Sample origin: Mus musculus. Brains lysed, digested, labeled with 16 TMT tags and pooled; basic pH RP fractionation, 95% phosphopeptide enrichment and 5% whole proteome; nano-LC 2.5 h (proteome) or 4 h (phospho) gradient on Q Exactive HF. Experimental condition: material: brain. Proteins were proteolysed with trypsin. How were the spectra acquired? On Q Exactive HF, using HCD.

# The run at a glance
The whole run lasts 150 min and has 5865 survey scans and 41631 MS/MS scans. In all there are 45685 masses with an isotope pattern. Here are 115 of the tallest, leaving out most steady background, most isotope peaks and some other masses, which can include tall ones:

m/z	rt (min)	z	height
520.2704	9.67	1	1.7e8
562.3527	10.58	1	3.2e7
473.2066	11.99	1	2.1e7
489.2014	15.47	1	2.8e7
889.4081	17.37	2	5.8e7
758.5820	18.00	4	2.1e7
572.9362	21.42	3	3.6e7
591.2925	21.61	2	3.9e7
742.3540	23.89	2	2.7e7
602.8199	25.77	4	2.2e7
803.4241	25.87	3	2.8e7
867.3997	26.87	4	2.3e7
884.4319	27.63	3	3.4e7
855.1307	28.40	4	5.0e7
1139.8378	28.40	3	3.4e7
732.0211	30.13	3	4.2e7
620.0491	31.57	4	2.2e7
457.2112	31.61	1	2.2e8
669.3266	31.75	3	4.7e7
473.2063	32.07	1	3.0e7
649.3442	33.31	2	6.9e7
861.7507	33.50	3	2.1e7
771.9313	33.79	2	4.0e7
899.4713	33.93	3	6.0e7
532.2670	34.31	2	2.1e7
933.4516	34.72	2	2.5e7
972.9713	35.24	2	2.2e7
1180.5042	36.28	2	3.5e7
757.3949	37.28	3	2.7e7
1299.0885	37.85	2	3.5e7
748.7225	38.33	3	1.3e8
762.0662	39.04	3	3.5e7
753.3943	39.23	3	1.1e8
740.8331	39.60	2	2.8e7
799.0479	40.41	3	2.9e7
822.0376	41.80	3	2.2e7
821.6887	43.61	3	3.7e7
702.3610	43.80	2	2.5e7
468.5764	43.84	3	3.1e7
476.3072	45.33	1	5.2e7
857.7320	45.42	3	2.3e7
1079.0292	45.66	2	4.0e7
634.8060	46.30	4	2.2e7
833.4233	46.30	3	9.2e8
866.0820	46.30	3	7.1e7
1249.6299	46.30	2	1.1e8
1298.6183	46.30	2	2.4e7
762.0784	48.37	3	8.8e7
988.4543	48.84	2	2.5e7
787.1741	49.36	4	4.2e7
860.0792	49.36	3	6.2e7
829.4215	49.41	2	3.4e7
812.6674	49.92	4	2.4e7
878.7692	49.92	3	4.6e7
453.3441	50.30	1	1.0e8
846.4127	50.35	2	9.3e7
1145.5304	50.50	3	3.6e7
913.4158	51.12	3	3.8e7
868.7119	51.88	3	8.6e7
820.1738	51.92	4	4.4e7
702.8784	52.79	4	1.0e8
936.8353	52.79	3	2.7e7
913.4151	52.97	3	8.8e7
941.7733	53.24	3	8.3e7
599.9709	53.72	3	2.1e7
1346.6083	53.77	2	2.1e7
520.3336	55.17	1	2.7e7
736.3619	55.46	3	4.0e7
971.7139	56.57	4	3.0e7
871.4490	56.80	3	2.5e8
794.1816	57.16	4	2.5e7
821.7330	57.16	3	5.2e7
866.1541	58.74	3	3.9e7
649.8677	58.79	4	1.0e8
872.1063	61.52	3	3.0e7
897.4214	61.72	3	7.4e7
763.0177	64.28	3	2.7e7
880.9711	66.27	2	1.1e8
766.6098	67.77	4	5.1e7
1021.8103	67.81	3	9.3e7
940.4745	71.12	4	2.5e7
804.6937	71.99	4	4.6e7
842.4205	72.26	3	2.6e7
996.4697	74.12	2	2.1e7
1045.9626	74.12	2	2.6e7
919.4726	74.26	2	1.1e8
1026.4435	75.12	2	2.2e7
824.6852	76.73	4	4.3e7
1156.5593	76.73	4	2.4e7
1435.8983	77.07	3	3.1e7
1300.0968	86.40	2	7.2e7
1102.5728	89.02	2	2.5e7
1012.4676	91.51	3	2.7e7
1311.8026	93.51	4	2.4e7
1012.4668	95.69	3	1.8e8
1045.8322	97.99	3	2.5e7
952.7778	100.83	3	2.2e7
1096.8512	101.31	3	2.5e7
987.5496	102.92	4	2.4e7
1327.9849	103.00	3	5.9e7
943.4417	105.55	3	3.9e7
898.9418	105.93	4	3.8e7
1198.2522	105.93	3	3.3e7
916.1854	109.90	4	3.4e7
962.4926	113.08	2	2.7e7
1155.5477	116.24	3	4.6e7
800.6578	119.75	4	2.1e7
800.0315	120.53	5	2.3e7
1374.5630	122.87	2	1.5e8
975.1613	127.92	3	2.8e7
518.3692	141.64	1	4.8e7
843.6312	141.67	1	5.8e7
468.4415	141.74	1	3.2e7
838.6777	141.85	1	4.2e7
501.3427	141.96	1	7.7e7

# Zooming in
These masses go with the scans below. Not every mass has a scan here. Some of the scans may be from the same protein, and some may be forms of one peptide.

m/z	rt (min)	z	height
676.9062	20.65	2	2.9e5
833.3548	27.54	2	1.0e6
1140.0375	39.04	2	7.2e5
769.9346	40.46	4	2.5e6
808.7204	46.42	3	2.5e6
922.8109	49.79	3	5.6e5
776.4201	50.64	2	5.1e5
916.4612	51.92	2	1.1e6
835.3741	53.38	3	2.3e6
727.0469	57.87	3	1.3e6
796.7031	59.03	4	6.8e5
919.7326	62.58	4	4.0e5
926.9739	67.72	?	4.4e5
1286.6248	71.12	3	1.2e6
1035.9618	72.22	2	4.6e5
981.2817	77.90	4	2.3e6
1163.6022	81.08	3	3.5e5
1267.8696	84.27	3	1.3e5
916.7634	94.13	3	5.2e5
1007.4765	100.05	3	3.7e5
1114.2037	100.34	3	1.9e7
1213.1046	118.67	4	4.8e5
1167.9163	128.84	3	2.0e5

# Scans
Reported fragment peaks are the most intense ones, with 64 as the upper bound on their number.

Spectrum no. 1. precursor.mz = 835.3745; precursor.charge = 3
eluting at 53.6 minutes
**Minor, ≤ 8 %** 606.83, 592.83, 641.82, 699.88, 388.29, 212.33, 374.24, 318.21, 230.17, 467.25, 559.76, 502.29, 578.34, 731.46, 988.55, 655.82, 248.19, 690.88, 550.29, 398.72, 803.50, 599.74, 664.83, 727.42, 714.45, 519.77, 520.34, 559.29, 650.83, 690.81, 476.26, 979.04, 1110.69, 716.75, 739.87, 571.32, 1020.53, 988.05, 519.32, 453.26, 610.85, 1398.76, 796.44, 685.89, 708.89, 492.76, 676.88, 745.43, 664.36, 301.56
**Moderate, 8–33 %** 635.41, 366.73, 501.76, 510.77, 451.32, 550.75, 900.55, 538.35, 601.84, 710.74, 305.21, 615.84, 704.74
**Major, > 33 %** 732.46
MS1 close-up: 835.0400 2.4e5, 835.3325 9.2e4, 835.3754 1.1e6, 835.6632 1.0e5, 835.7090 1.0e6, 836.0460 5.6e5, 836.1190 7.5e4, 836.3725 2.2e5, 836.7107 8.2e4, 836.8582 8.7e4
Peak identities: 305.21 -> tag ion | 318.21 -> y3^2 | 366.73 -> y4^2 | 451.32 -> y1 | 502.29 -> b2-98 | 520.34 -> y2-18 | 538.35 -> y2 | 635.41 -> y3 | 714.45 -> y4-18 | 732.46 -> y4 | 803.50 -> y5 | 900.55 -> y6 | 1110.69 -> y8
What it could be:
#1 (tmtpro)-S(ph)QS(ph)RS(ph)HS(ph)PLPAPPSK(tmtpro) | fairly high, 90%

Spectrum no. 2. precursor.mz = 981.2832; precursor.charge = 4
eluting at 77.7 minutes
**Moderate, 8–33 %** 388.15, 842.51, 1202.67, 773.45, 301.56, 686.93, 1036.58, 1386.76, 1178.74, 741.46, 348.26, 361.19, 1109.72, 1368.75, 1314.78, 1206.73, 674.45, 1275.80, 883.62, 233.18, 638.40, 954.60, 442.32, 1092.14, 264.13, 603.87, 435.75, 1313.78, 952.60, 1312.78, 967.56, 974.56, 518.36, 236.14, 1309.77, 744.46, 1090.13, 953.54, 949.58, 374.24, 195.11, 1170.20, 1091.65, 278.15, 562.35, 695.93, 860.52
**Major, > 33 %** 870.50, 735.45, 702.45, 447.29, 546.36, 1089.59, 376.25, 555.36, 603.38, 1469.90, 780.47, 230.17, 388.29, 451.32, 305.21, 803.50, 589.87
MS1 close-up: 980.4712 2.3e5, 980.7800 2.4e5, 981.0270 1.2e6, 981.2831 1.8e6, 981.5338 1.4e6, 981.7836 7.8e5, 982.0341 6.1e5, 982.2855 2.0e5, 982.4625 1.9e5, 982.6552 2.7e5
Peak identities: 195.11 -> int(PP) | 305.21 -> tag ion | 348.26 -> a1 | 376.25 -> b1 | 388.15 -> int(TGND) | 442.32 -> y2^2 | 447.29 -> b2 | 451.32 -> y1 | 518.36 -> a3 | 546.36 -> b3 | 555.36 -> y4^2 | 562.35 -> int(K(tmtpro)E) | 589.87 -> y5-98^2 | 603.38 -> b4 | 638.40 -> y6-98^2 | 674.45 -> a5 | 686.93 -> y7-98^2 | 702.45 -> b5 | 735.45 -> y8-98^2 | 741.46 -> int(PPNK(tmtpro)) | 773.45 -> int(PNK(tmtpro)E) | 803.50 -> b6 | 842.51 -> b7-18 | 860.52 -> b7 | 870.50 -> int(PPNK(tmtpro)E) | 883.62 -> y2 | 967.56 -> int(PPNK(tmtpro)EP) | 974.56 -> b8 | 1089.59 -> b9 | 1109.72 -> y4 | 1170.20 -> y13-98^2 | 1178.74 -> y5-98 | 1202.67 -> b10 | 1275.80 -> y6-98 | 1386.76 -> b12-98 | 1469.90 -> y8-98
What it could be:
#1 (tmtpro)-AAVGVTGNDITT(ph)PPNK(tmtpro)EPPPS(ph)PEK(tmtpro)K(tmtpro) isolated at M+1 | fairly high, 85%
#2 (tmtpro)-AAVGVTGNDIT(ph)TPPNK(tmtpro)EPPPS(ph)PEK(tmtpro)K(tmtpro) isolated at M+1 | very low, 15%

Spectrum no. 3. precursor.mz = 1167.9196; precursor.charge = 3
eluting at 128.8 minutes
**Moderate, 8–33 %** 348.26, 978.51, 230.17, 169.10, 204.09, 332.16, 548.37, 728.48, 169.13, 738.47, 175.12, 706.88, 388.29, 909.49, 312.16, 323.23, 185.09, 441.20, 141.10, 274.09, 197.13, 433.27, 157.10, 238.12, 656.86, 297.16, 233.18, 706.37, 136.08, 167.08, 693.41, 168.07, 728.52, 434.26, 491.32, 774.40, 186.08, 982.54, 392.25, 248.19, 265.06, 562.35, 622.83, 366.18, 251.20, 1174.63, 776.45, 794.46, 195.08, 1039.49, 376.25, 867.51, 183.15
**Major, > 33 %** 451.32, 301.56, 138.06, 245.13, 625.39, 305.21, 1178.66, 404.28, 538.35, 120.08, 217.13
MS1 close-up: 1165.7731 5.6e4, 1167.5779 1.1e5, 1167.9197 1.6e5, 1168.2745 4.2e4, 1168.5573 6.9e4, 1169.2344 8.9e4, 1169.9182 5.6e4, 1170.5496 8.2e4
Peak identities: 120.08 -> immonium F | 297.16 -> int(PAQ) | 305.21 -> tag ion | 312.16 -> int(PVD) | 332.16 -> int(SPF) | 404.28 -> b1 | 434.26 -> y5^2 | 441.20 -> int(PVDE) | 451.32 -> y1 | 491.32 -> b2 | 538.35 -> y2 | 625.39 -> y3 | 693.41 -> b4 | 738.47 -> y4 | 776.45 -> b5-18 | 794.46 -> b5 | 867.51 -> y5 | 909.49 -> b6 | 978.51 -> b7-98 | 982.54 -> y6 | 1174.63 -> b9-98 | 1178.66 -> y8
What it could be:
#1 (tmtpro)-VSTTTDS(ph)PVS(ph)PAQAASPFIPVDELSSK(tmtpro) isolated at M+2 | low, 60%
#2 (tmtpro)-VSTTTDS(ph)PVSPAQAAS(ph)PFIPVDELSSK(tmtpro) isolated at M+2 | very low, 35%

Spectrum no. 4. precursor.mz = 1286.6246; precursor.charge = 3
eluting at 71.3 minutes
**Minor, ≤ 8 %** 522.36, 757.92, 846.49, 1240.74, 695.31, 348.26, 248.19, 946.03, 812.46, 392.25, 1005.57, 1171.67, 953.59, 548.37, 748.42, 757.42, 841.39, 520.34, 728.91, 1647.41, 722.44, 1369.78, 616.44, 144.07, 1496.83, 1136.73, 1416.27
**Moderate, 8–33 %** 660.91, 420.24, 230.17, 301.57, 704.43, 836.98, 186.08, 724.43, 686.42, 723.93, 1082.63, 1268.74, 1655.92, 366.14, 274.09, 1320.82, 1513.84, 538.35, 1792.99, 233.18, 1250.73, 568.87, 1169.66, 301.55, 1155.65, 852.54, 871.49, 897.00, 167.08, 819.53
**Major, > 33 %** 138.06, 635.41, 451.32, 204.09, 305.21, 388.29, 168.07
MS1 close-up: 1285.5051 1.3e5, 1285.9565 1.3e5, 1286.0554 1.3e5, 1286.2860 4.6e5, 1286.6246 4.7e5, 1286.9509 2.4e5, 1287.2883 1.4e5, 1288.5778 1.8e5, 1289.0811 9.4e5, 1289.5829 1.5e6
Peak identities: 305.21 -> tag ion | 392.25 -> a1 | 420.24 -> b1 | 1169.66 -> b5 | 1250.73 -> b6-18 | 1268.74 -> b6 | 1369.78 -> y10
What it could be:
#1 (tmtpro)-DGK(tmtpro)PYVSDS(ph)PGQMVS(ph)N(deam)GVM(ox)STAAVK(tmtpro)SR | low, 40%
#2 (tmtpro)-DGK(tmtpro)PYVS(ph)DS(ph)PGQMVSNGVM(ox)STAAVK(tmtpro)SR isolated at M+1 | very low, 5%
#3 other | low, 55%

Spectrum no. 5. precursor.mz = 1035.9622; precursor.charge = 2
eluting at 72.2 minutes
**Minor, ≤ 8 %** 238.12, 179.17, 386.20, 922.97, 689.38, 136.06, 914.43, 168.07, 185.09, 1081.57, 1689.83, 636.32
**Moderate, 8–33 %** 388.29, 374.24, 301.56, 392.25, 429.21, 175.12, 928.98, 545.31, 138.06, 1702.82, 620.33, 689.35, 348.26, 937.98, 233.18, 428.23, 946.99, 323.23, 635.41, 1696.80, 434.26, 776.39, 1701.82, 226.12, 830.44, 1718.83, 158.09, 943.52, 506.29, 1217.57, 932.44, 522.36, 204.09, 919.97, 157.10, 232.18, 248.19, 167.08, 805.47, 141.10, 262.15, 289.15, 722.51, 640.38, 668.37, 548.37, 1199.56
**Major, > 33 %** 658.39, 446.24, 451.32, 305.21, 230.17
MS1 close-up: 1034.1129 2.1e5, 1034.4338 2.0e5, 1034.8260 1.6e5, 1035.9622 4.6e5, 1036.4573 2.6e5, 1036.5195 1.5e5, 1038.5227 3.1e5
Peak identities: 158.09 -> y1-17 | 175.12 -> y1 | 262.15 -> y2 | 305.21 -> tag ion | 392.25 -> b1 | 428.23 -> y4-18 | 429.21 -> y4-17 | 446.24 -> y4 | 506.29 -> b3 | 545.31 -> y5 | 620.33 -> b4 | 640.38 -> y6-18 | 658.39 -> y6 | 689.35 -> b5-98 | 776.39 -> b6-98 | 830.44 -> y8 | 943.52 -> y9
What it could be:
#1 (tmtpro)-SGGNS(ph)SSS(ph)LGDIVPSSR | very low, 30%
#2 (tmtpro)-SGGNS(ph)SS(ph)SLGDIVPSSR | very low, 25%
#3 (tmtpro)-SGGNSS(ph)SS(ph)LGDIVPSSR | very low, 15%
#4 (tmtpro)-SGGNSS(ph)S(ph)SLGDIVPSSR | very low, 10%
#5 other | very low, 20%

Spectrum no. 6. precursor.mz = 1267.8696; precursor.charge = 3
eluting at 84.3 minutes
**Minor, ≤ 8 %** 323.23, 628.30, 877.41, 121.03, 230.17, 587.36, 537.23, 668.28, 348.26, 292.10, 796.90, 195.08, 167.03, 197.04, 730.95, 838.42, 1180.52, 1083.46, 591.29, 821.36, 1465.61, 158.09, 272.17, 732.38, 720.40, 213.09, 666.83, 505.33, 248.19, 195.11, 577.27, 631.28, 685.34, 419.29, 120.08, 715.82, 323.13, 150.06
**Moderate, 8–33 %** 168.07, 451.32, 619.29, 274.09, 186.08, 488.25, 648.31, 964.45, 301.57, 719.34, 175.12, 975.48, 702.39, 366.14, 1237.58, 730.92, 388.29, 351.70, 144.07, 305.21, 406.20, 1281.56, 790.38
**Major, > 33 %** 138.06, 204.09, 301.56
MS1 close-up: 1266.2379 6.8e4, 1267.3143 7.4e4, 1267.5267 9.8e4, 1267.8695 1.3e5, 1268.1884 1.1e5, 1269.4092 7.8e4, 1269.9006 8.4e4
Peak identities: 120.08 -> immonium F | 158.09 -> y1-17 | 175.12 -> y1 | 305.21 -> tag ion | 351.70 -> b4-98^2 | 406.20 -> y4 | 488.25 -> b7-98^2 | 537.23 -> b7^2 | 587.36 -> b3-98 | 591.29 -> y6 | 619.29 -> b9-98^2 | 631.28 -> y7-17 | 648.31 -> y7 | 668.28 -> b9^2 | 685.34 -> b3 | 702.39 -> b4-98 | 715.82 -> b10-18^2 | 719.34 -> y8 | 732.38 -> b11-98^2 | 790.38 -> y9 | 796.90 -> b12-98^2 | 877.41 -> y10 | 964.45 -> y11 | 975.48 -> b7-98 | 1180.52 -> y13 | 1237.58 -> b9-98 | 1281.56 -> y14
What it could be:
#1 (tmtpro)-RGS(ph)DASDFDLLETQSAC(cam)S(ph)DTSESSAAGGQGSSR isolated at M+1 | low, 60%
#2 (tmtpro)-RGS(ph)DASDFDLLETQS(ph)AC(cam)SDTSESSAAGGQGSSR isolated at M+1 | very low, 10%
#3 (tmtpro)-RGS(ph)DASDFDLLET(ph)QSAC(cam)SDTSESSAAGGQGSSR isolated at M+1 | very low, 5%
#4 other | very low, 25%

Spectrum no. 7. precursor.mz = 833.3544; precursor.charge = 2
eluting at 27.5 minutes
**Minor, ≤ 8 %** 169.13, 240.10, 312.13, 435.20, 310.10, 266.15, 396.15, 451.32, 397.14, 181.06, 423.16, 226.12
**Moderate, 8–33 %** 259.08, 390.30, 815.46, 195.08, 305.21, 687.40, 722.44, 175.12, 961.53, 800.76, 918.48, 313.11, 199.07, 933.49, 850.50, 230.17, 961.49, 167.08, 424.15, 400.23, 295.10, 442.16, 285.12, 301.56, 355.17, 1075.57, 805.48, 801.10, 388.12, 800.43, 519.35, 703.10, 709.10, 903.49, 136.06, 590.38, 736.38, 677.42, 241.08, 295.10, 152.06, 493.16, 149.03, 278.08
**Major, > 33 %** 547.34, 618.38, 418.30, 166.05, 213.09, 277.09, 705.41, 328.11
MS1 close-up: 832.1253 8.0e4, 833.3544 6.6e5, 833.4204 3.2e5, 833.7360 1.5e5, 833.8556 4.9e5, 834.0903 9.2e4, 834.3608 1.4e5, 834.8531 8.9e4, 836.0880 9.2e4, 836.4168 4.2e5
Peak identities: 166.05 -> y1 | 277.09 -> y2-18 | 295.10 -> y2 | 305.21 -> tag ion | 390.30 -> a1 | 418.30 -> b1 | 493.16 -> y4-98 | 519.35 -> a2 | 547.34 -> b2 | 590.38 -> a3 | 618.38 -> b3 | 677.42 -> a4 | 687.40 -> b4-18 | 705.41 -> b4 | 815.46 -> b5-18 | 961.53 -> b6 | 1075.57 -> b7
What it could be:
#1 (tmtpro)-LEASQQNS(ph)EEM(ox) | high, 99%

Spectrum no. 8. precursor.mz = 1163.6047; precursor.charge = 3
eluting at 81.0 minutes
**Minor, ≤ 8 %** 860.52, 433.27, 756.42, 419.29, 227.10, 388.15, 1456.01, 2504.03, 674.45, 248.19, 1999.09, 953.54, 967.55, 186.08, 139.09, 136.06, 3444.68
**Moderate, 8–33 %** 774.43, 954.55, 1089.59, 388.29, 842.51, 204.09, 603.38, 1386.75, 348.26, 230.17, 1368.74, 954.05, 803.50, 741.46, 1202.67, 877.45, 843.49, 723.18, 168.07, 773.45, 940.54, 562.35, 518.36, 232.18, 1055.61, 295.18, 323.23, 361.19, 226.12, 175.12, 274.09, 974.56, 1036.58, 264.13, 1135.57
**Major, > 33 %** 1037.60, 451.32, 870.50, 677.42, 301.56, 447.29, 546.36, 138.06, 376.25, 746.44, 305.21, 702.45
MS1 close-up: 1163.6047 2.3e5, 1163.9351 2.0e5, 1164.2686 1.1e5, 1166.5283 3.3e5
Peak identities: 227.10 -> int(EP) | 305.21 -> tag ion | 348.26 -> a1 | 376.25 -> b1 | 388.15 -> int(TGND) | 419.29 -> a2 | 447.29 -> b2 | 451.32 -> y1 | 518.36 -> a3 | 546.36 -> b3 | 562.35 -> y2-18 | 603.38 -> b4 | 674.45 -> a5 | 677.42 -> y3 | 702.45 -> b5 | 741.46 -> int(PPNK(tmtpro)) | 746.44 -> y4-98 | 773.45 -> int(PNK(tmtpro)E) | 803.50 -> b6 | 842.51 -> b7-18 | 843.49 -> y5-98 | 860.52 -> b7 | 870.50 -> int(PPNK(tmtpro)E) | 940.54 -> y6-98 | 954.05 -> y12-98^2 | 954.55 -> y12-98^2+i | 967.55 -> int(PPNK(tmtpro)EP) | 974.56 -> b8 | 1037.60 -> y7-98 | 1089.59 -> b9 | 1135.57 -> y7 | 1202.67 -> b10 | 1386.75 -> b12-98
What it could be:
#1 (tmtpro)-AAVGVTGNDITT(ph)PPNK(tmtpro)EPPPS(ph)PEK(tmtpro) | fairly high, 85%
#2 (tmtpro)-AAVGVTGNDIT(ph)TPPNK(tmtpro)EPPPS(ph)PEK(tmtpro) | very low, 10%

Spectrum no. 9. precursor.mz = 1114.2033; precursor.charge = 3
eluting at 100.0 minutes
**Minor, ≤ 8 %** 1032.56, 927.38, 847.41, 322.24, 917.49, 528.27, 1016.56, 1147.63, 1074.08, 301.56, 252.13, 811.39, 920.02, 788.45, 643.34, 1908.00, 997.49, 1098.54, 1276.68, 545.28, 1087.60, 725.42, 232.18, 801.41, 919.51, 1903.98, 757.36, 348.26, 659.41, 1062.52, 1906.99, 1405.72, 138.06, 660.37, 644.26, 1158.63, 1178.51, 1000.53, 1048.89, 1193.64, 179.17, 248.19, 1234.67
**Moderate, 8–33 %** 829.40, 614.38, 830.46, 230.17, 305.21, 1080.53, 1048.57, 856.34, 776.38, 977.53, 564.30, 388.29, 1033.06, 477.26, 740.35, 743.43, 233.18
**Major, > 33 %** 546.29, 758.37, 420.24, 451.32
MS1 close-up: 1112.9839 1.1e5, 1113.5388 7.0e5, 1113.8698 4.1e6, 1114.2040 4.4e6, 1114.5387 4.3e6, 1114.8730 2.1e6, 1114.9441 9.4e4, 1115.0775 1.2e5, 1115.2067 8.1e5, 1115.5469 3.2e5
Peak identities: none
What it could be: no peptide assigned

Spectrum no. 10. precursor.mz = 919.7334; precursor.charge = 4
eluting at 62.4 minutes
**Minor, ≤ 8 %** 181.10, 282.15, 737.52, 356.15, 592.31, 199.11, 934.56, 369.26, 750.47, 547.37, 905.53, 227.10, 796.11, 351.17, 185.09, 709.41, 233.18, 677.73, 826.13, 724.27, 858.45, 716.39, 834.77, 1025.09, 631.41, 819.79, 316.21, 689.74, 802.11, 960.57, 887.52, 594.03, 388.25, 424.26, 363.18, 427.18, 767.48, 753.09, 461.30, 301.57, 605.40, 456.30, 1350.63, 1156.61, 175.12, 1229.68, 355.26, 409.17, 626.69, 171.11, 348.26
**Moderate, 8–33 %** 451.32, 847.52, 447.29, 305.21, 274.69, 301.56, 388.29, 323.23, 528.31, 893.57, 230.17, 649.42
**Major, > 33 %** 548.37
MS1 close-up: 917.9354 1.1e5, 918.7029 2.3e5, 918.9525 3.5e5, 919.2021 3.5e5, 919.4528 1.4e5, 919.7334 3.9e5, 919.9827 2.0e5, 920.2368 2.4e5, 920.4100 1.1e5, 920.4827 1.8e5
Peak identities: 171.11 -> int(VA) | 181.10 -> int(PT-18) | 185.09 -> int(SP) | 199.11 -> int(PT) | 227.10 -> int(EP) | 274.69 -> y2^2 | 305.21 -> tag ion | 316.21 -> y3-18^2 | 356.15 -> int(EPE) | 369.26 -> b1^2 | 424.26 -> y5^2 | 427.18 -> int(PEEA) | 447.29 -> b3-98^2 | 451.32 -> y1 | 548.37 -> y2 | 626.69 -> b8^3 | 631.41 -> y3-18 | 649.42 -> y3 | 716.39 -> y11^2 | 737.52 -> b1 | 750.47 -> y4 | 847.52 -> y5 | 887.52 -> int(PK(tmtpro)EEV) | 893.57 -> b3-98 | 934.56 -> y6
What it could be:
#1 (tmtpro)-K(tmtpro)SS(ph)PK(tmtpro)EEVAS(ph)EPEEAASPTTPK(tmtpro) | medium, 70%
#2 (tmtpro)-K(tmtpro)SS(ph)PK(tmtpro)EEVASEPEEAAS(ph)PTTPK(tmtpro) | very low, 5%
#3 (tmtpro)-K(tmtpro)S(ph)SPK(tmtpro)EEVAS(ph)EPEEAASPTTPK(tmtpro) | very low, 5%
#4 other | very low, 20%

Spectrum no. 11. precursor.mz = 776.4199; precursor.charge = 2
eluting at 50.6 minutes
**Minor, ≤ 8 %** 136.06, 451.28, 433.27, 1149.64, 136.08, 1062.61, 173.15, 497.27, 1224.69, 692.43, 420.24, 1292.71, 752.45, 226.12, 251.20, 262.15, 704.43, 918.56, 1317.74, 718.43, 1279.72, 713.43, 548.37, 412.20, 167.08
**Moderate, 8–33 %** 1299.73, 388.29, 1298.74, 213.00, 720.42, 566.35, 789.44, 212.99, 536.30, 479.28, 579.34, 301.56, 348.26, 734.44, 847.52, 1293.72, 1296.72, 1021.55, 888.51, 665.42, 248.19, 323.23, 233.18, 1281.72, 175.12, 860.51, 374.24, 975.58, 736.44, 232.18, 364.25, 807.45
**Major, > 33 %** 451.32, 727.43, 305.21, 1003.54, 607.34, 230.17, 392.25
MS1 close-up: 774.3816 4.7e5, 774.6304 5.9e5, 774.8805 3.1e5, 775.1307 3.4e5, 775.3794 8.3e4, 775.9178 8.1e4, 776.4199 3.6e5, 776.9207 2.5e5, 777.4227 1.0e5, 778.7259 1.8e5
Peak identities: 305.21 -> tag ion | 364.25 -> a1 | 392.25 -> b1 | 451.28 -> a2 | 451.32 -> y1 | 479.28 -> b2 | 536.30 -> b3 | 566.35 -> y2 | 579.34 -> a4 | 607.34 -> b4 | 665.42 -> y3 | 692.43 -> a5 | 720.42 -> b5 | 727.43 -> precursor-98^2 | 734.44 -> y4-98 | 789.44 -> b6-98 | 847.52 -> y5-98 | 888.51 -> b7-98 | 918.56 -> y6-98 | 975.58 -> y7-98 | 1003.54 -> b8-98 | 1062.61 -> y8-98
What it could be:
#1 (tmtpro)-SSGALS(ph)VDK(tmtpro) | high, 99%

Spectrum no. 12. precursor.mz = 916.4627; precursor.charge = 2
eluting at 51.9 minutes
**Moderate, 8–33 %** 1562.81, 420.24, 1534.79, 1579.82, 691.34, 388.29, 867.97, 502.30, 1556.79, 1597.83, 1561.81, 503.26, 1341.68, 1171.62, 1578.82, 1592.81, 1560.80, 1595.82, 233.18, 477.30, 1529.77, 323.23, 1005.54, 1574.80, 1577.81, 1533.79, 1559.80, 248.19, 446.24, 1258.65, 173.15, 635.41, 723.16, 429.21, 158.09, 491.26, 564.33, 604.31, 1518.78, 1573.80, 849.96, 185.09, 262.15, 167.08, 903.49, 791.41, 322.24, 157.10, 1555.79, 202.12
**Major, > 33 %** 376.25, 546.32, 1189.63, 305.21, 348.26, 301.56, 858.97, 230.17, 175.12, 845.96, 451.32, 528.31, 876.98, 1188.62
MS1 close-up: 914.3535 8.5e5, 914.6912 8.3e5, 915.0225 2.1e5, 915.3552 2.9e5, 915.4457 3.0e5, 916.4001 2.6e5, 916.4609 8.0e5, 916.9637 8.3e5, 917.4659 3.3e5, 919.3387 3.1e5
Peak identities: 158.09 -> y1-17 | 175.12 -> y1 | 262.15 -> y2 | 305.21 -> tag ion | 348.26 -> a1 | 376.25 -> b1 | 429.21 -> y4-17 | 446.24 -> y4 | 477.30 -> b2 | 503.26 -> y5 | 546.32 -> b3-98 | 604.31 -> y6 | 691.34 -> y7 | 903.49 -> y9 | 1188.62 -> y12
What it could be:
#1 (tmtpro)-ATS(ph)PSTLVSTGPSSR | fairly high, 85%
#2 (tmtpro)-ATSPS(ph)TLVSTGPSSR | very low, 10%
#3 (tmtpro)-ATSPST(ph)LVSTGPSSR | very low, 5%

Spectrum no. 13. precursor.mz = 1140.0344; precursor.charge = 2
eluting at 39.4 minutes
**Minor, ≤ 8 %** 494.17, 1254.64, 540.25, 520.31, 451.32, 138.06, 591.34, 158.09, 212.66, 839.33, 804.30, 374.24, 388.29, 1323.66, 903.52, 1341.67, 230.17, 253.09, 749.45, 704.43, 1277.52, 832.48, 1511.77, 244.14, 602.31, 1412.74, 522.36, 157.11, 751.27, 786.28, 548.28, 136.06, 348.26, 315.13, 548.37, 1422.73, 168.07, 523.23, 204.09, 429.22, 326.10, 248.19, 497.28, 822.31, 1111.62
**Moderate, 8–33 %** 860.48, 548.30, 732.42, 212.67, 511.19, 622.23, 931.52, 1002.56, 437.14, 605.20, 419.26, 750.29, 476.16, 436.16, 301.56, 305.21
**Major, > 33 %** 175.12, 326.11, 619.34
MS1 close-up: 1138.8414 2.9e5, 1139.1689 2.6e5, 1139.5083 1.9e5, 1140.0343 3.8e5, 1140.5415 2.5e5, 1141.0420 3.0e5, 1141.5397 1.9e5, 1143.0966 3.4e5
Peak identities: 157.11 -> y1-18 | 158.09 -> y1-17 | 175.12 -> y1 | 253.09 -> int(HD) | 305.21 -> tag ion | 315.13 -> int(QEG) | 326.11 -> y2 | 419.26 -> b1 | 436.16 -> y3-18 | 437.14 -> y3-17 | 494.17 -> y4-17 | 511.19 -> y4 | 520.31 -> a2 | 548.30 -> b2 | 591.34 -> a3 | 602.31 -> b3-17 | 619.34 -> b3 | 622.23 -> y5-18 | 704.43 -> a4 | 732.42 -> b4 | 750.29 -> y6-18 | 751.27 -> y6-17 | 822.31 -> y7-17 | 832.48 -> a5 | 839.33 -> y7 | 860.48 -> b5 | 903.52 -> a6 | 931.52 -> b6 | 1002.56 -> b7 | 1254.64 -> b9 | 1277.52 -> y11 | 1323.66 -> b10-18 | 1341.67 -> b10 | 1422.73 -> b11-18 | 1511.77 -> b12
What it could be:
#1 (tmtpro)-NEAIQAAHDSVAQEGQC(triox)R | fairly high, 90%

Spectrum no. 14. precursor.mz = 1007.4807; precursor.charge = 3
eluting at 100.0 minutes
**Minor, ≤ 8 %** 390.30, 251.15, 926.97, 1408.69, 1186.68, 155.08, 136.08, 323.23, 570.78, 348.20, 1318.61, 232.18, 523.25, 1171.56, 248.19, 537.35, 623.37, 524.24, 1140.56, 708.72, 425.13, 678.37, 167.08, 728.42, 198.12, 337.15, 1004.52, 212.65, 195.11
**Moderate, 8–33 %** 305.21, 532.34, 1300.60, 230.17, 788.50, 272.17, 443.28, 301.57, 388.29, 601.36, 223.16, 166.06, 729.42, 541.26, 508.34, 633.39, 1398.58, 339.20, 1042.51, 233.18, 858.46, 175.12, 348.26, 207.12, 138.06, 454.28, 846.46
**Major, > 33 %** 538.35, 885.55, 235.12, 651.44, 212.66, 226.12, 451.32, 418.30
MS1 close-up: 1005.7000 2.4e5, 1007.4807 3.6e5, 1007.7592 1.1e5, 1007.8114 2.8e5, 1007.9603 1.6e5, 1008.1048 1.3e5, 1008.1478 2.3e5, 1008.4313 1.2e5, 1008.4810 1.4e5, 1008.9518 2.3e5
Peak identities: 198.12 -> int(PQ-28) | 207.12 -> int(PH-28) | 223.16 -> int(HI-28) | 226.12 -> int(PQ) | 235.12 -> int(PH) | 251.15 -> int(HI) | 305.21 -> tag ion | 339.20 -> int(PQI) | 348.20 -> int(PHI) | 390.30 -> a1 | 418.30 -> b1 | 443.28 -> y5^2 | 451.32 -> y1 | 532.34 -> b2 | 538.35 -> y2 | 541.26 -> int(PQISD) | 601.36 -> b3-98 | 651.44 -> y3 | 729.42 -> b4-98 | 788.50 -> y4 | 858.46 -> b5-98 | 885.55 -> y5 | 1186.68 -> y8 | 1398.58 -> b9-98
What it could be:
#1 (tmtpro)-LNS(ph)QES(ph)DEEPQISDVPHISK(tmtpro) | high, 98%

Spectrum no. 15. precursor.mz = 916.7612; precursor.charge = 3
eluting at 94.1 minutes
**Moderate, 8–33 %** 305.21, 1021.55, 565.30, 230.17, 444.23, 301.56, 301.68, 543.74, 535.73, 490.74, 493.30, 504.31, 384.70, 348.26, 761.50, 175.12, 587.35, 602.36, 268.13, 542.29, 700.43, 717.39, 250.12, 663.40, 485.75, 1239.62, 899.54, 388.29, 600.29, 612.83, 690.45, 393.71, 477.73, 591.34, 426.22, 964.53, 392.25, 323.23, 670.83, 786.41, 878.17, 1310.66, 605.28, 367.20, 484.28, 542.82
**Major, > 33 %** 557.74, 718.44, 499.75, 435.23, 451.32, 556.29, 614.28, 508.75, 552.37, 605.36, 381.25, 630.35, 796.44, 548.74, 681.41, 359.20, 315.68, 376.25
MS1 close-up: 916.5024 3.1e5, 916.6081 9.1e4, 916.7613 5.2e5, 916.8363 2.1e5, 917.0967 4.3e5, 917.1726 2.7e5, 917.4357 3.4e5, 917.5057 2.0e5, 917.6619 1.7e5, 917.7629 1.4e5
Peak identities: 305.21 -> tag ion | 315.68 -> b3^2 | 359.20 -> b4^2 | 392.25 -> b1 | 393.71 -> b5-98^2 | 444.23 -> b6-98^2 | 451.32 -> y1 | 493.30 -> b2 | 508.75 -> b7-98^2 | 548.74 -> b7-18^2 | 552.37 -> y2 | 557.74 -> b7^2 | 565.30 -> b8-98^2 | 602.36 -> a3 | 605.28 -> b8-18^2 | 614.28 -> b8^2 | 630.35 -> b3 | 663.40 -> y3-18 | 670.83 -> b9^2 | 681.41 -> y3 | 717.39 -> b4 | 786.41 -> b5-98 | 796.44 -> y4 | 964.53 -> y6-98 | 1021.55 -> y7-98 | 1239.62 -> y9-98 | 1310.66 -> y10-98
What it could be:
#1 (tmtpro)-STHSS(ph)TELLASMGS(ph)VDETK(tmtpro) | medium, 75%
#2 (tmtpro)-STHSST(ph)ELLASMGS(ph)VDETK(tmtpro) | very low, 20%

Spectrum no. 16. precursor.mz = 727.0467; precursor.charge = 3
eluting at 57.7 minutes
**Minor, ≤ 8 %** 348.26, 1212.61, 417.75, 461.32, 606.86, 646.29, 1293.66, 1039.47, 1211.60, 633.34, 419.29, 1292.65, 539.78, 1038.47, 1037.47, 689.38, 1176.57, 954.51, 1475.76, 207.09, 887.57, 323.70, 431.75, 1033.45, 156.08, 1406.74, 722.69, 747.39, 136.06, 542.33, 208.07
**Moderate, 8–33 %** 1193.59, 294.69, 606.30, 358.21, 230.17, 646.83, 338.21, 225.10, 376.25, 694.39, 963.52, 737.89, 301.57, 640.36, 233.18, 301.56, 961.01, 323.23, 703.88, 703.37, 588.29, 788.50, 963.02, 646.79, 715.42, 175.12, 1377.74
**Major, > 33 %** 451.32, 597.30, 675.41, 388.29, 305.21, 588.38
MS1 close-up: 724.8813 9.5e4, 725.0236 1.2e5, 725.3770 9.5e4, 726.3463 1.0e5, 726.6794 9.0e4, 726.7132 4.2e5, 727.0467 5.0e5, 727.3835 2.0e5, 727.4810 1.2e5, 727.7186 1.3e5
Peak identities: 207.09 -> int(SH-18) | 225.10 -> int(SH) | 294.69 -> y2^2 | 305.21 -> tag ion | 323.70 -> b3^2 | 338.21 -> y3^2 | 358.21 -> b4-98^2 | 431.75 -> b5-98^2 | 451.32 -> y1 | 461.32 -> b1 | 539.78 -> b7-98^2 | 588.38 -> y2 | 597.30 -> b8-98^2 | 646.29 -> b8^2 | 646.79 -> b8^2+i | 646.83 -> b9-98^2 | 675.41 -> y3 | 703.37 -> b10-98^2 | 703.88 -> b10-98^2+i | 715.42 -> b4-98 | 788.50 -> y4 | 887.57 -> y5 | 1193.59 -> b8-98 | 1292.65 -> b9-98 | 1293.66 -> b9-98+i
What it could be:
#1 (tmtpro)-RQGS(ph)FSEDVISHK(tmtpro) isolated at M+1 | very low, 30%
#2 other | medium, 70%

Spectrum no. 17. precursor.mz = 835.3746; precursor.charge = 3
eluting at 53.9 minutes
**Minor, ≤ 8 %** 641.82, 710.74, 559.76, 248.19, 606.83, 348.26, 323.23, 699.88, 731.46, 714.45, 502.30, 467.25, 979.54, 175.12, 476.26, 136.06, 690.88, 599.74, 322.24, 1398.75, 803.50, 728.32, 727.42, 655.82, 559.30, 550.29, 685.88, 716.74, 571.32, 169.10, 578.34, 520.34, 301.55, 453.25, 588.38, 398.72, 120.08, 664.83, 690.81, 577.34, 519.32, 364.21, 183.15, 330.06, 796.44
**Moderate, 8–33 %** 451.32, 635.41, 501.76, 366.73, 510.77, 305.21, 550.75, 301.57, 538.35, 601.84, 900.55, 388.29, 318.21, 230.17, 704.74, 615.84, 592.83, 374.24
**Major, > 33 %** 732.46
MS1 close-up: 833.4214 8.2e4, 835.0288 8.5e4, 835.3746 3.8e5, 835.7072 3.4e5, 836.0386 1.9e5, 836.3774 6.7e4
Same precursor as scan 1 and at about the same time. Shared peaks include scan 1's y1, y2, y3, y3^2, y4, y4^2, y5 and y6.
Peak identities: 169.10 -> int(PA) | 305.21 -> tag ion | 318.21 -> y3^2 | 366.73 -> y4^2 | 451.32 -> y1 | 502.30 -> b2-98 | 520.34 -> y2-18 | 538.35 -> y2 | 635.41 -> y3 | 714.45 -> y4-18 | 732.46 -> y4 | 803.50 -> y5 | 900.55 -> y6
What it could be:
#1 (tmtpro)-S(ph)QS(ph)RS(ph)HS(ph)PLPAPPSK(tmtpro) | fairly high, 95%

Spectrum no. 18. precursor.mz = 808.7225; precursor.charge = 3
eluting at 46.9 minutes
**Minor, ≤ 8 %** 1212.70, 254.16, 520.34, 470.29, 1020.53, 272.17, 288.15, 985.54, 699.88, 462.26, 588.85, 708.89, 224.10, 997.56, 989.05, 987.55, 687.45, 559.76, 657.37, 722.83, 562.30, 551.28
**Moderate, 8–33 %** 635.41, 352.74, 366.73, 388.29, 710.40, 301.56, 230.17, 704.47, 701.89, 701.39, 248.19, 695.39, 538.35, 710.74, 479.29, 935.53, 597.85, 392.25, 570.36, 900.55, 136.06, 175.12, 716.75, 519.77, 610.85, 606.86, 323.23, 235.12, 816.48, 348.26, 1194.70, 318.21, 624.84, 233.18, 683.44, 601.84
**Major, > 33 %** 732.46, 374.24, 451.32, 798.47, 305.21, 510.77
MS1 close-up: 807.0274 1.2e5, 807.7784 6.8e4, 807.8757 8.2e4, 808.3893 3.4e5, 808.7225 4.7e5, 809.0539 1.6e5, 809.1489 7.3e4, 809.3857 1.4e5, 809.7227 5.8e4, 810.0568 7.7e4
Peak identities: 305.21 -> tag ion | 318.21 -> y3^2 | 366.73 -> y4^2 | 392.25 -> b1 | 451.32 -> y1 | 520.34 -> y2-18 | 538.35 -> y2 | 635.41 -> y3 | 732.46 -> y4 | 900.55 -> y6
What it could be:
#1 (tmtpro)-SQS(ph)RS(ph)HS(ph)PLPAPPSK(tmtpro) | low, 40%
#2 (tmtpro)-S(ph)QS(ph)RSHS(ph)PLPAPPSK(tmtpro) | very low, 10%
#3 (tmtpro)-S(ph)QSRS(ph)HS(ph)PLPAPPSK(tmtpro) | very low, 5%
#4 other | low, 45%

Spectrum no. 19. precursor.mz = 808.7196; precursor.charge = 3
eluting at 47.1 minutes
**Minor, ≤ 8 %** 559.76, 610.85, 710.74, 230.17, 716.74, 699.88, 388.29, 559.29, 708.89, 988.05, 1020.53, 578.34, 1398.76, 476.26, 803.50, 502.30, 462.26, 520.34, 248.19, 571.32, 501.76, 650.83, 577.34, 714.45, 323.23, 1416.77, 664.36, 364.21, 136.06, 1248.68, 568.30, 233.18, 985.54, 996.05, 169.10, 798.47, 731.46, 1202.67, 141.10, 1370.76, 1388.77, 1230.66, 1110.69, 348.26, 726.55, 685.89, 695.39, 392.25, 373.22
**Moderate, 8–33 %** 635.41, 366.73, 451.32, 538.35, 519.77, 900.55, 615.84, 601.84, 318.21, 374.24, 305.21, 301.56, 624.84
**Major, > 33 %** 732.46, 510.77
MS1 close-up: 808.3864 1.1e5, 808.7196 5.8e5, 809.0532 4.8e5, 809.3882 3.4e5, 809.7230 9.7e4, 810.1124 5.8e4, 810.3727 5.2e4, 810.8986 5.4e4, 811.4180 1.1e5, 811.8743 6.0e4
Against scan 1, this peptide measures about 79.96 Da lighter. Recurring here: that scan's y2, y3, y3^2, y4, y4^2, y5, y6 and y8.
Peak identities: 141.10 -> int(PA-28) | 169.10 -> int(PA) | 305.21 -> tag ion | 318.21 -> y3^2 | 366.73 -> y4^2 | 373.22 -> b4-98^2 | 392.25 -> b1 | 451.32 -> y1 | 502.30 -> b2-18 | 520.34 -> y2-18 | 538.35 -> y2 | 635.41 -> y3 | 714.45 -> y4-18 | 732.46 -> y4 | 803.50 -> y5 | 900.55 -> y6 | 1110.69 -> y8
What it could be:
#1 (tmtpro)-SQS(ph)RS(ph)HS(ph)PLPAPPSK(tmtpro) | low, 60%
#2 (tmtpro)-S(ph)QSRS(ph)HS(ph)PLPAPPSK(tmtpro) | very low, 30%
#3 (tmtpro)-S(ph)QS(ph)RSHS(ph)PLPAPPSK(tmtpro) | very low, 5%

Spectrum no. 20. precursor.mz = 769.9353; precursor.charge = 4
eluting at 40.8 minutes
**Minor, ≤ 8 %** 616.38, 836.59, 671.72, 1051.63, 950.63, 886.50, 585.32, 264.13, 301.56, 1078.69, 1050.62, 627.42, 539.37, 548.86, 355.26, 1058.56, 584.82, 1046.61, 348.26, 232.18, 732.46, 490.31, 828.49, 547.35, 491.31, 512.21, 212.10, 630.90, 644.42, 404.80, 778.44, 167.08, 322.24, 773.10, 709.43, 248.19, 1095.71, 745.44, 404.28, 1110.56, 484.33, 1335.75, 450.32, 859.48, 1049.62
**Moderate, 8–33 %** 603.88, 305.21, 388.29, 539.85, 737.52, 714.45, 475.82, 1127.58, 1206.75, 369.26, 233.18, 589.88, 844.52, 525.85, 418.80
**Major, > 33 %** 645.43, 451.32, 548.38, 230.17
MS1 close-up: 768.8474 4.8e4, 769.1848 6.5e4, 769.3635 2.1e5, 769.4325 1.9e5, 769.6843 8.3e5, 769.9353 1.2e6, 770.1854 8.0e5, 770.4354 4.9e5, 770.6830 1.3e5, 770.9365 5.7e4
Peak identities: 212.10 -> int(PN) | 305.21 -> tag ion | 369.26 -> b1^2 | 418.80 -> b2^2 | 451.32 -> y1 | 475.82 -> b3^2 | 512.21 -> int(PNAND) | 539.85 -> b4^2 | 547.35 -> int(K(tmtpro)N) | 548.38 -> y2 | 603.88 -> b5^2 | 627.42 -> y3-18 | 630.90 -> y6-98^2 | 645.43 -> y3 | 709.43 -> b7^2 | 714.45 -> y4-98 | 737.52 -> b1 | 745.44 -> y8-98^2 | 828.49 -> y5-98 | 836.59 -> b2 | 859.48 -> b10^2 | 886.50 -> y11-98^2 | 950.63 -> b3 | 1078.69 -> b4 | 1206.75 -> b5
What it could be:
#1 (tmtpro)-K(tmtpro)VNQQPNANDK(tmtpro)NS(ph)PPK(tmtpro) isolated at M+1 | high, 99%

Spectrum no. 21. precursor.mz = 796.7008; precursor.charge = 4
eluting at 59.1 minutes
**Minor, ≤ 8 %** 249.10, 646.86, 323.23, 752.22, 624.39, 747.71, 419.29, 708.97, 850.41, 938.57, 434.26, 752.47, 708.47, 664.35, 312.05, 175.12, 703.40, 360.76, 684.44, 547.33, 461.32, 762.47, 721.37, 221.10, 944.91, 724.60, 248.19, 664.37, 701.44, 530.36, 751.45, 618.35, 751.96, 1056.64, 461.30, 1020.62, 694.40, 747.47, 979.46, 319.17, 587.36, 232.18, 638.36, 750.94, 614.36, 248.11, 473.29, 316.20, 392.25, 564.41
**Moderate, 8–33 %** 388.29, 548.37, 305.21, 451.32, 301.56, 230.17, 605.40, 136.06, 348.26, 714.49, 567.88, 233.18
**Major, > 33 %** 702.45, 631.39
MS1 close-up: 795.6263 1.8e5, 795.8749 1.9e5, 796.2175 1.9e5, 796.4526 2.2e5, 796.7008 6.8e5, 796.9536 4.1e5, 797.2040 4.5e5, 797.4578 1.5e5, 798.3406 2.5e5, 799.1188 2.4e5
Peak identities: 305.21 -> tag ion | 316.20 -> b3-98^2 | 451.32 -> y1 | 461.32 -> b1 | 530.36 -> y2-18 | 548.37 -> y2 | 567.88 -> y5^2 | 605.40 -> y3 | 624.39 -> b6-98^2 | 631.39 -> b3-98 | 664.37 -> b6-18^2 | 684.44 -> y4-18 | 702.45 -> y4 | 708.47 -> y8^2 | 708.97 -> y8^2+i | 714.49 -> int(PALK(tmtpro))
What it could be:
#1 (tmtpro)-RTS(ph)PSK(tmtpro)PSS(ph)APALK(tmtpro)PGPK(tmtpro) isolated at M+1 | very low, 30%
#2 (tmtpro)-RTS(ph)PSK(tmtpro)PS(ph)SAPALK(tmtpro)PGPK(tmtpro) isolated at M+1 | very low, 30%
#3 (tmtpro)-RTS(ph)PS(ph)K(tmtpro)PSSAPALK(tmtpro)PGPK(tmtpro) isolated at M+1 | very low, 25%
#4 other | very low, 15%

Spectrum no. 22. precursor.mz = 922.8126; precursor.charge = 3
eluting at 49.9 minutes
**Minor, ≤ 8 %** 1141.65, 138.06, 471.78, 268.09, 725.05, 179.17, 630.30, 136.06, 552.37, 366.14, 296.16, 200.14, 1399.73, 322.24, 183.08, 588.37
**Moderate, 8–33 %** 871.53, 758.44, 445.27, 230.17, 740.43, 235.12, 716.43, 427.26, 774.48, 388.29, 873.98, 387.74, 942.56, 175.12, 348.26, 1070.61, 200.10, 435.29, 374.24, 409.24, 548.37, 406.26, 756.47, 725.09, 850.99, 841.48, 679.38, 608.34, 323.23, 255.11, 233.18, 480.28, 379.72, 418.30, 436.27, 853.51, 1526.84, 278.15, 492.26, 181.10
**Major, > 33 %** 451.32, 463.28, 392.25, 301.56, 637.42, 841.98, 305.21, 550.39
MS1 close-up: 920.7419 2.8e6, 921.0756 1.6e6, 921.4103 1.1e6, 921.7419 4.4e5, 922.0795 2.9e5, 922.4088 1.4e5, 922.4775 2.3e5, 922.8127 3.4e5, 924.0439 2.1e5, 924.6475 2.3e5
Peak identities: 200.10 -> int(AQ) | 235.12 -> int(PH) | 278.15 -> int(PPT-18) | 296.16 -> int(PPT) | 305.21 -> tag ion | 387.74 -> y4^2 | 392.25 -> b1 | 409.24 -> int(PPTL) | 435.29 -> a2 | 436.27 -> y5^2 | 445.27 -> b2-18 | 451.32 -> y1 | 463.28 -> b2 | 480.28 -> int(PPTLA) | 550.39 -> y2 | 608.34 -> int(PPTLAQ) | 637.42 -> y3 | 740.43 -> b5-18 | 756.47 -> y4-18 | 758.44 -> b5 | 774.48 -> y4 | 853.51 -> b6-18 | 942.56 -> b7 | 1070.61 -> b8 | 1141.65 -> b9
What it could be:
#1 (tmtpro)-SAPPTLAQAQGSQGES(ph)PHSVK(tmtpro) isolated at M+1 | fairly high, 85%
#2 (tmtpro)-SAPPTLAQAQGS(ph)QGESPHSVK(tmtpro) isolated at M+1 | very low, 10%

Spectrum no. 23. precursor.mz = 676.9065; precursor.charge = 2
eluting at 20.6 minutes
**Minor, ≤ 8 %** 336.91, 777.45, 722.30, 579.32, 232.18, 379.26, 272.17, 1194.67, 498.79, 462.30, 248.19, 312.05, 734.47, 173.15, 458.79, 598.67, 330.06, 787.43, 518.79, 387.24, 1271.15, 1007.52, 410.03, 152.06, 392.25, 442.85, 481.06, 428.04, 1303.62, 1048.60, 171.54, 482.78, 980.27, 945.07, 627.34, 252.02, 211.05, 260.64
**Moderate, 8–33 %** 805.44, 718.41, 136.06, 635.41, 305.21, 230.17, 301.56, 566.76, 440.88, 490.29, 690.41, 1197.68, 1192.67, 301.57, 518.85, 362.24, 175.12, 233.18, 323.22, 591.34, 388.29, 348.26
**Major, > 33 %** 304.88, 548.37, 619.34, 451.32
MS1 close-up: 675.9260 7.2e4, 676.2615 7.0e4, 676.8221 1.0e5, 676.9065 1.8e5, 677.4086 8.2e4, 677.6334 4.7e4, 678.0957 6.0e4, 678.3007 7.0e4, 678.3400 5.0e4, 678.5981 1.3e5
Peak identities: 305.21 -> tag ion | 362.24 -> b1 | 451.32 -> y1 | 462.30 -> a2 | 490.29 -> b2 | 548.37 -> y2 | 591.34 -> a3 | 619.34 -> b3 | 635.41 -> y3 | 690.41 -> a4 | 718.41 -> b4 | 734.47 -> y4 | 777.45 -> a5 | 787.43 -> b5-18 | 805.44 -> b5
What it could be:
#1 (tmtpro)-GQEVSPK(tmtpro) | high, 99%

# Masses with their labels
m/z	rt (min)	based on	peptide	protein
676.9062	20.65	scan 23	(tmtpro)-GQEVSPK(tmtpro)	Uchl1
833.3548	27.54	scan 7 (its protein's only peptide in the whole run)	(tmtpro)-LEASQQNS(ph)EEM(ox)	Bcl7a (rests on one peptide)
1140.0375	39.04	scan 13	(tmtpro)-NEAIQAAHDSVAQEGQC(triox)R	Uchl1
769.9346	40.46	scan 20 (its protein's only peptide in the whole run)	(tmtpro)-K(tmtpro)VNQQPNANDK(tmtpro)NS(ph)PPK(tmtpro) isolated at M+1	Usp14 (rests on one peptide)
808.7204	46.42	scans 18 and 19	(tmtpro)-SQS(ph)RS(ph)HS(ph)PLPAPPSK(tmtpro) (site uncertain)	Srsf6
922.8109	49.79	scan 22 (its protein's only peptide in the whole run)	(tmtpro)-SAPPTLAQAQGSQGES(ph)PHSVK(tmtpro) isolated at M+1 (site uncertain)	Btbd8 (rests on one peptide)
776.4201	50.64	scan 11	(tmtpro)-SSGALS(ph)VDK(tmtpro)	Map4
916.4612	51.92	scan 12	(tmtpro)-ATS(ph)PSTLVSTGPSSR (site uncertain)	Map4
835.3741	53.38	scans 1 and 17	(tmtpro)-S(ph)QS(ph)RS(ph)HS(ph)PLPAPPSK(tmtpro)	Srsf6
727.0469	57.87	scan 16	(tmtpro)-RQGS(ph)FSEDVISHK(tmtpro) isolated at M+1 (only a guess)	Macf1, if the peptide is right
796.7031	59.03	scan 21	(tmtpro)-RTS(ph)PSK(tmtpro)PSS(ph)APALK(tmtpro)PGPK(tmtpro) isolated at M+1 (site uncertain)	Map4
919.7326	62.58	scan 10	(tmtpro)-K(tmtpro)SS(ph)PK(tmtpro)EEVAS(ph)EPEEAASPTTPK(tmtpro) (site uncertain)	Nop56
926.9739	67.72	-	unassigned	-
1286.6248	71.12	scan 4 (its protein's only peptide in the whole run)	(tmtpro)-DGK(tmtpro)PYVSDS(ph)PGQMVS(ph)N(deam)GVM(ox)STAAVK(tmtpro)SR (only a guess)	Btbd8, if the peptide is right (rests on one peptide)
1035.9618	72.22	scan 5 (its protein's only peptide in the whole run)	(tmtpro)-SGGNS(ph)SSS(ph)LGDIVPSSR (site uncertain)	Cacnb2 (rests on one peptide)
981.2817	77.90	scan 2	(tmtpro)-AAVGVTGNDITT(ph)PPNK(tmtpro)EPPPS(ph)PEK(tmtpro)K(tmtpro) isolated at M+1 (site uncertain)	Map4
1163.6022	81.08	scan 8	(tmtpro)-AAVGVTGNDITT(ph)PPNK(tmtpro)EPPPS(ph)PEK(tmtpro) (site uncertain)	Map4
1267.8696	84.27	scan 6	(tmtpro)-RGS(ph)DASDFDLLETQSAC(cam)S(ph)DTSESSAAGGQGSSR isolated at M+1 (uncertain)	Macf1, if the peptide is right
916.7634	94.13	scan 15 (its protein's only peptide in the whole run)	(tmtpro)-STHSS(ph)TELLASMGS(ph)VDETK(tmtpro) (site uncertain)	Btbd8 (rests on one peptide)
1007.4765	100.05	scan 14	(tmtpro)-LNS(ph)QES(ph)DEEPQISDVPHISK(tmtpro)	Macf1
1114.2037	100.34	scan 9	unassigned	-
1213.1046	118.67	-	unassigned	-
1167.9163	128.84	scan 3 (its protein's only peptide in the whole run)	(tmtpro)-VSTTTDS(ph)PVS(ph)PAQAASPFIPVDELSSK(tmtpro) isolated at M+2 (site uncertain)	Pabir1 (rests on one peptide)

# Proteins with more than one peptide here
- Scans 2, 8, 11, 12 and 21: 5 peptides of Microtubule-associated protein 4 (Map4, P27546). These scans cover residues 647-671, 758-775, 783-797 and 871-879 of its 1125 residues.
- Scans 13 and 23: 2 peptides of Ubiquitin carboxyl-terminal hydrolase isozyme L1 (Uchl1, Q9R0P9). These scans cover residues 72-78 and 136-153 of its 223 residues.
- Scans 15 and 22: 2 peptides of BTB/POZ domain-containing protein 8 (Btbd8, D3YUB6). These scans cover residues 719-737 and 837-857 of its 1751 residues. Scan 4 may belong here too.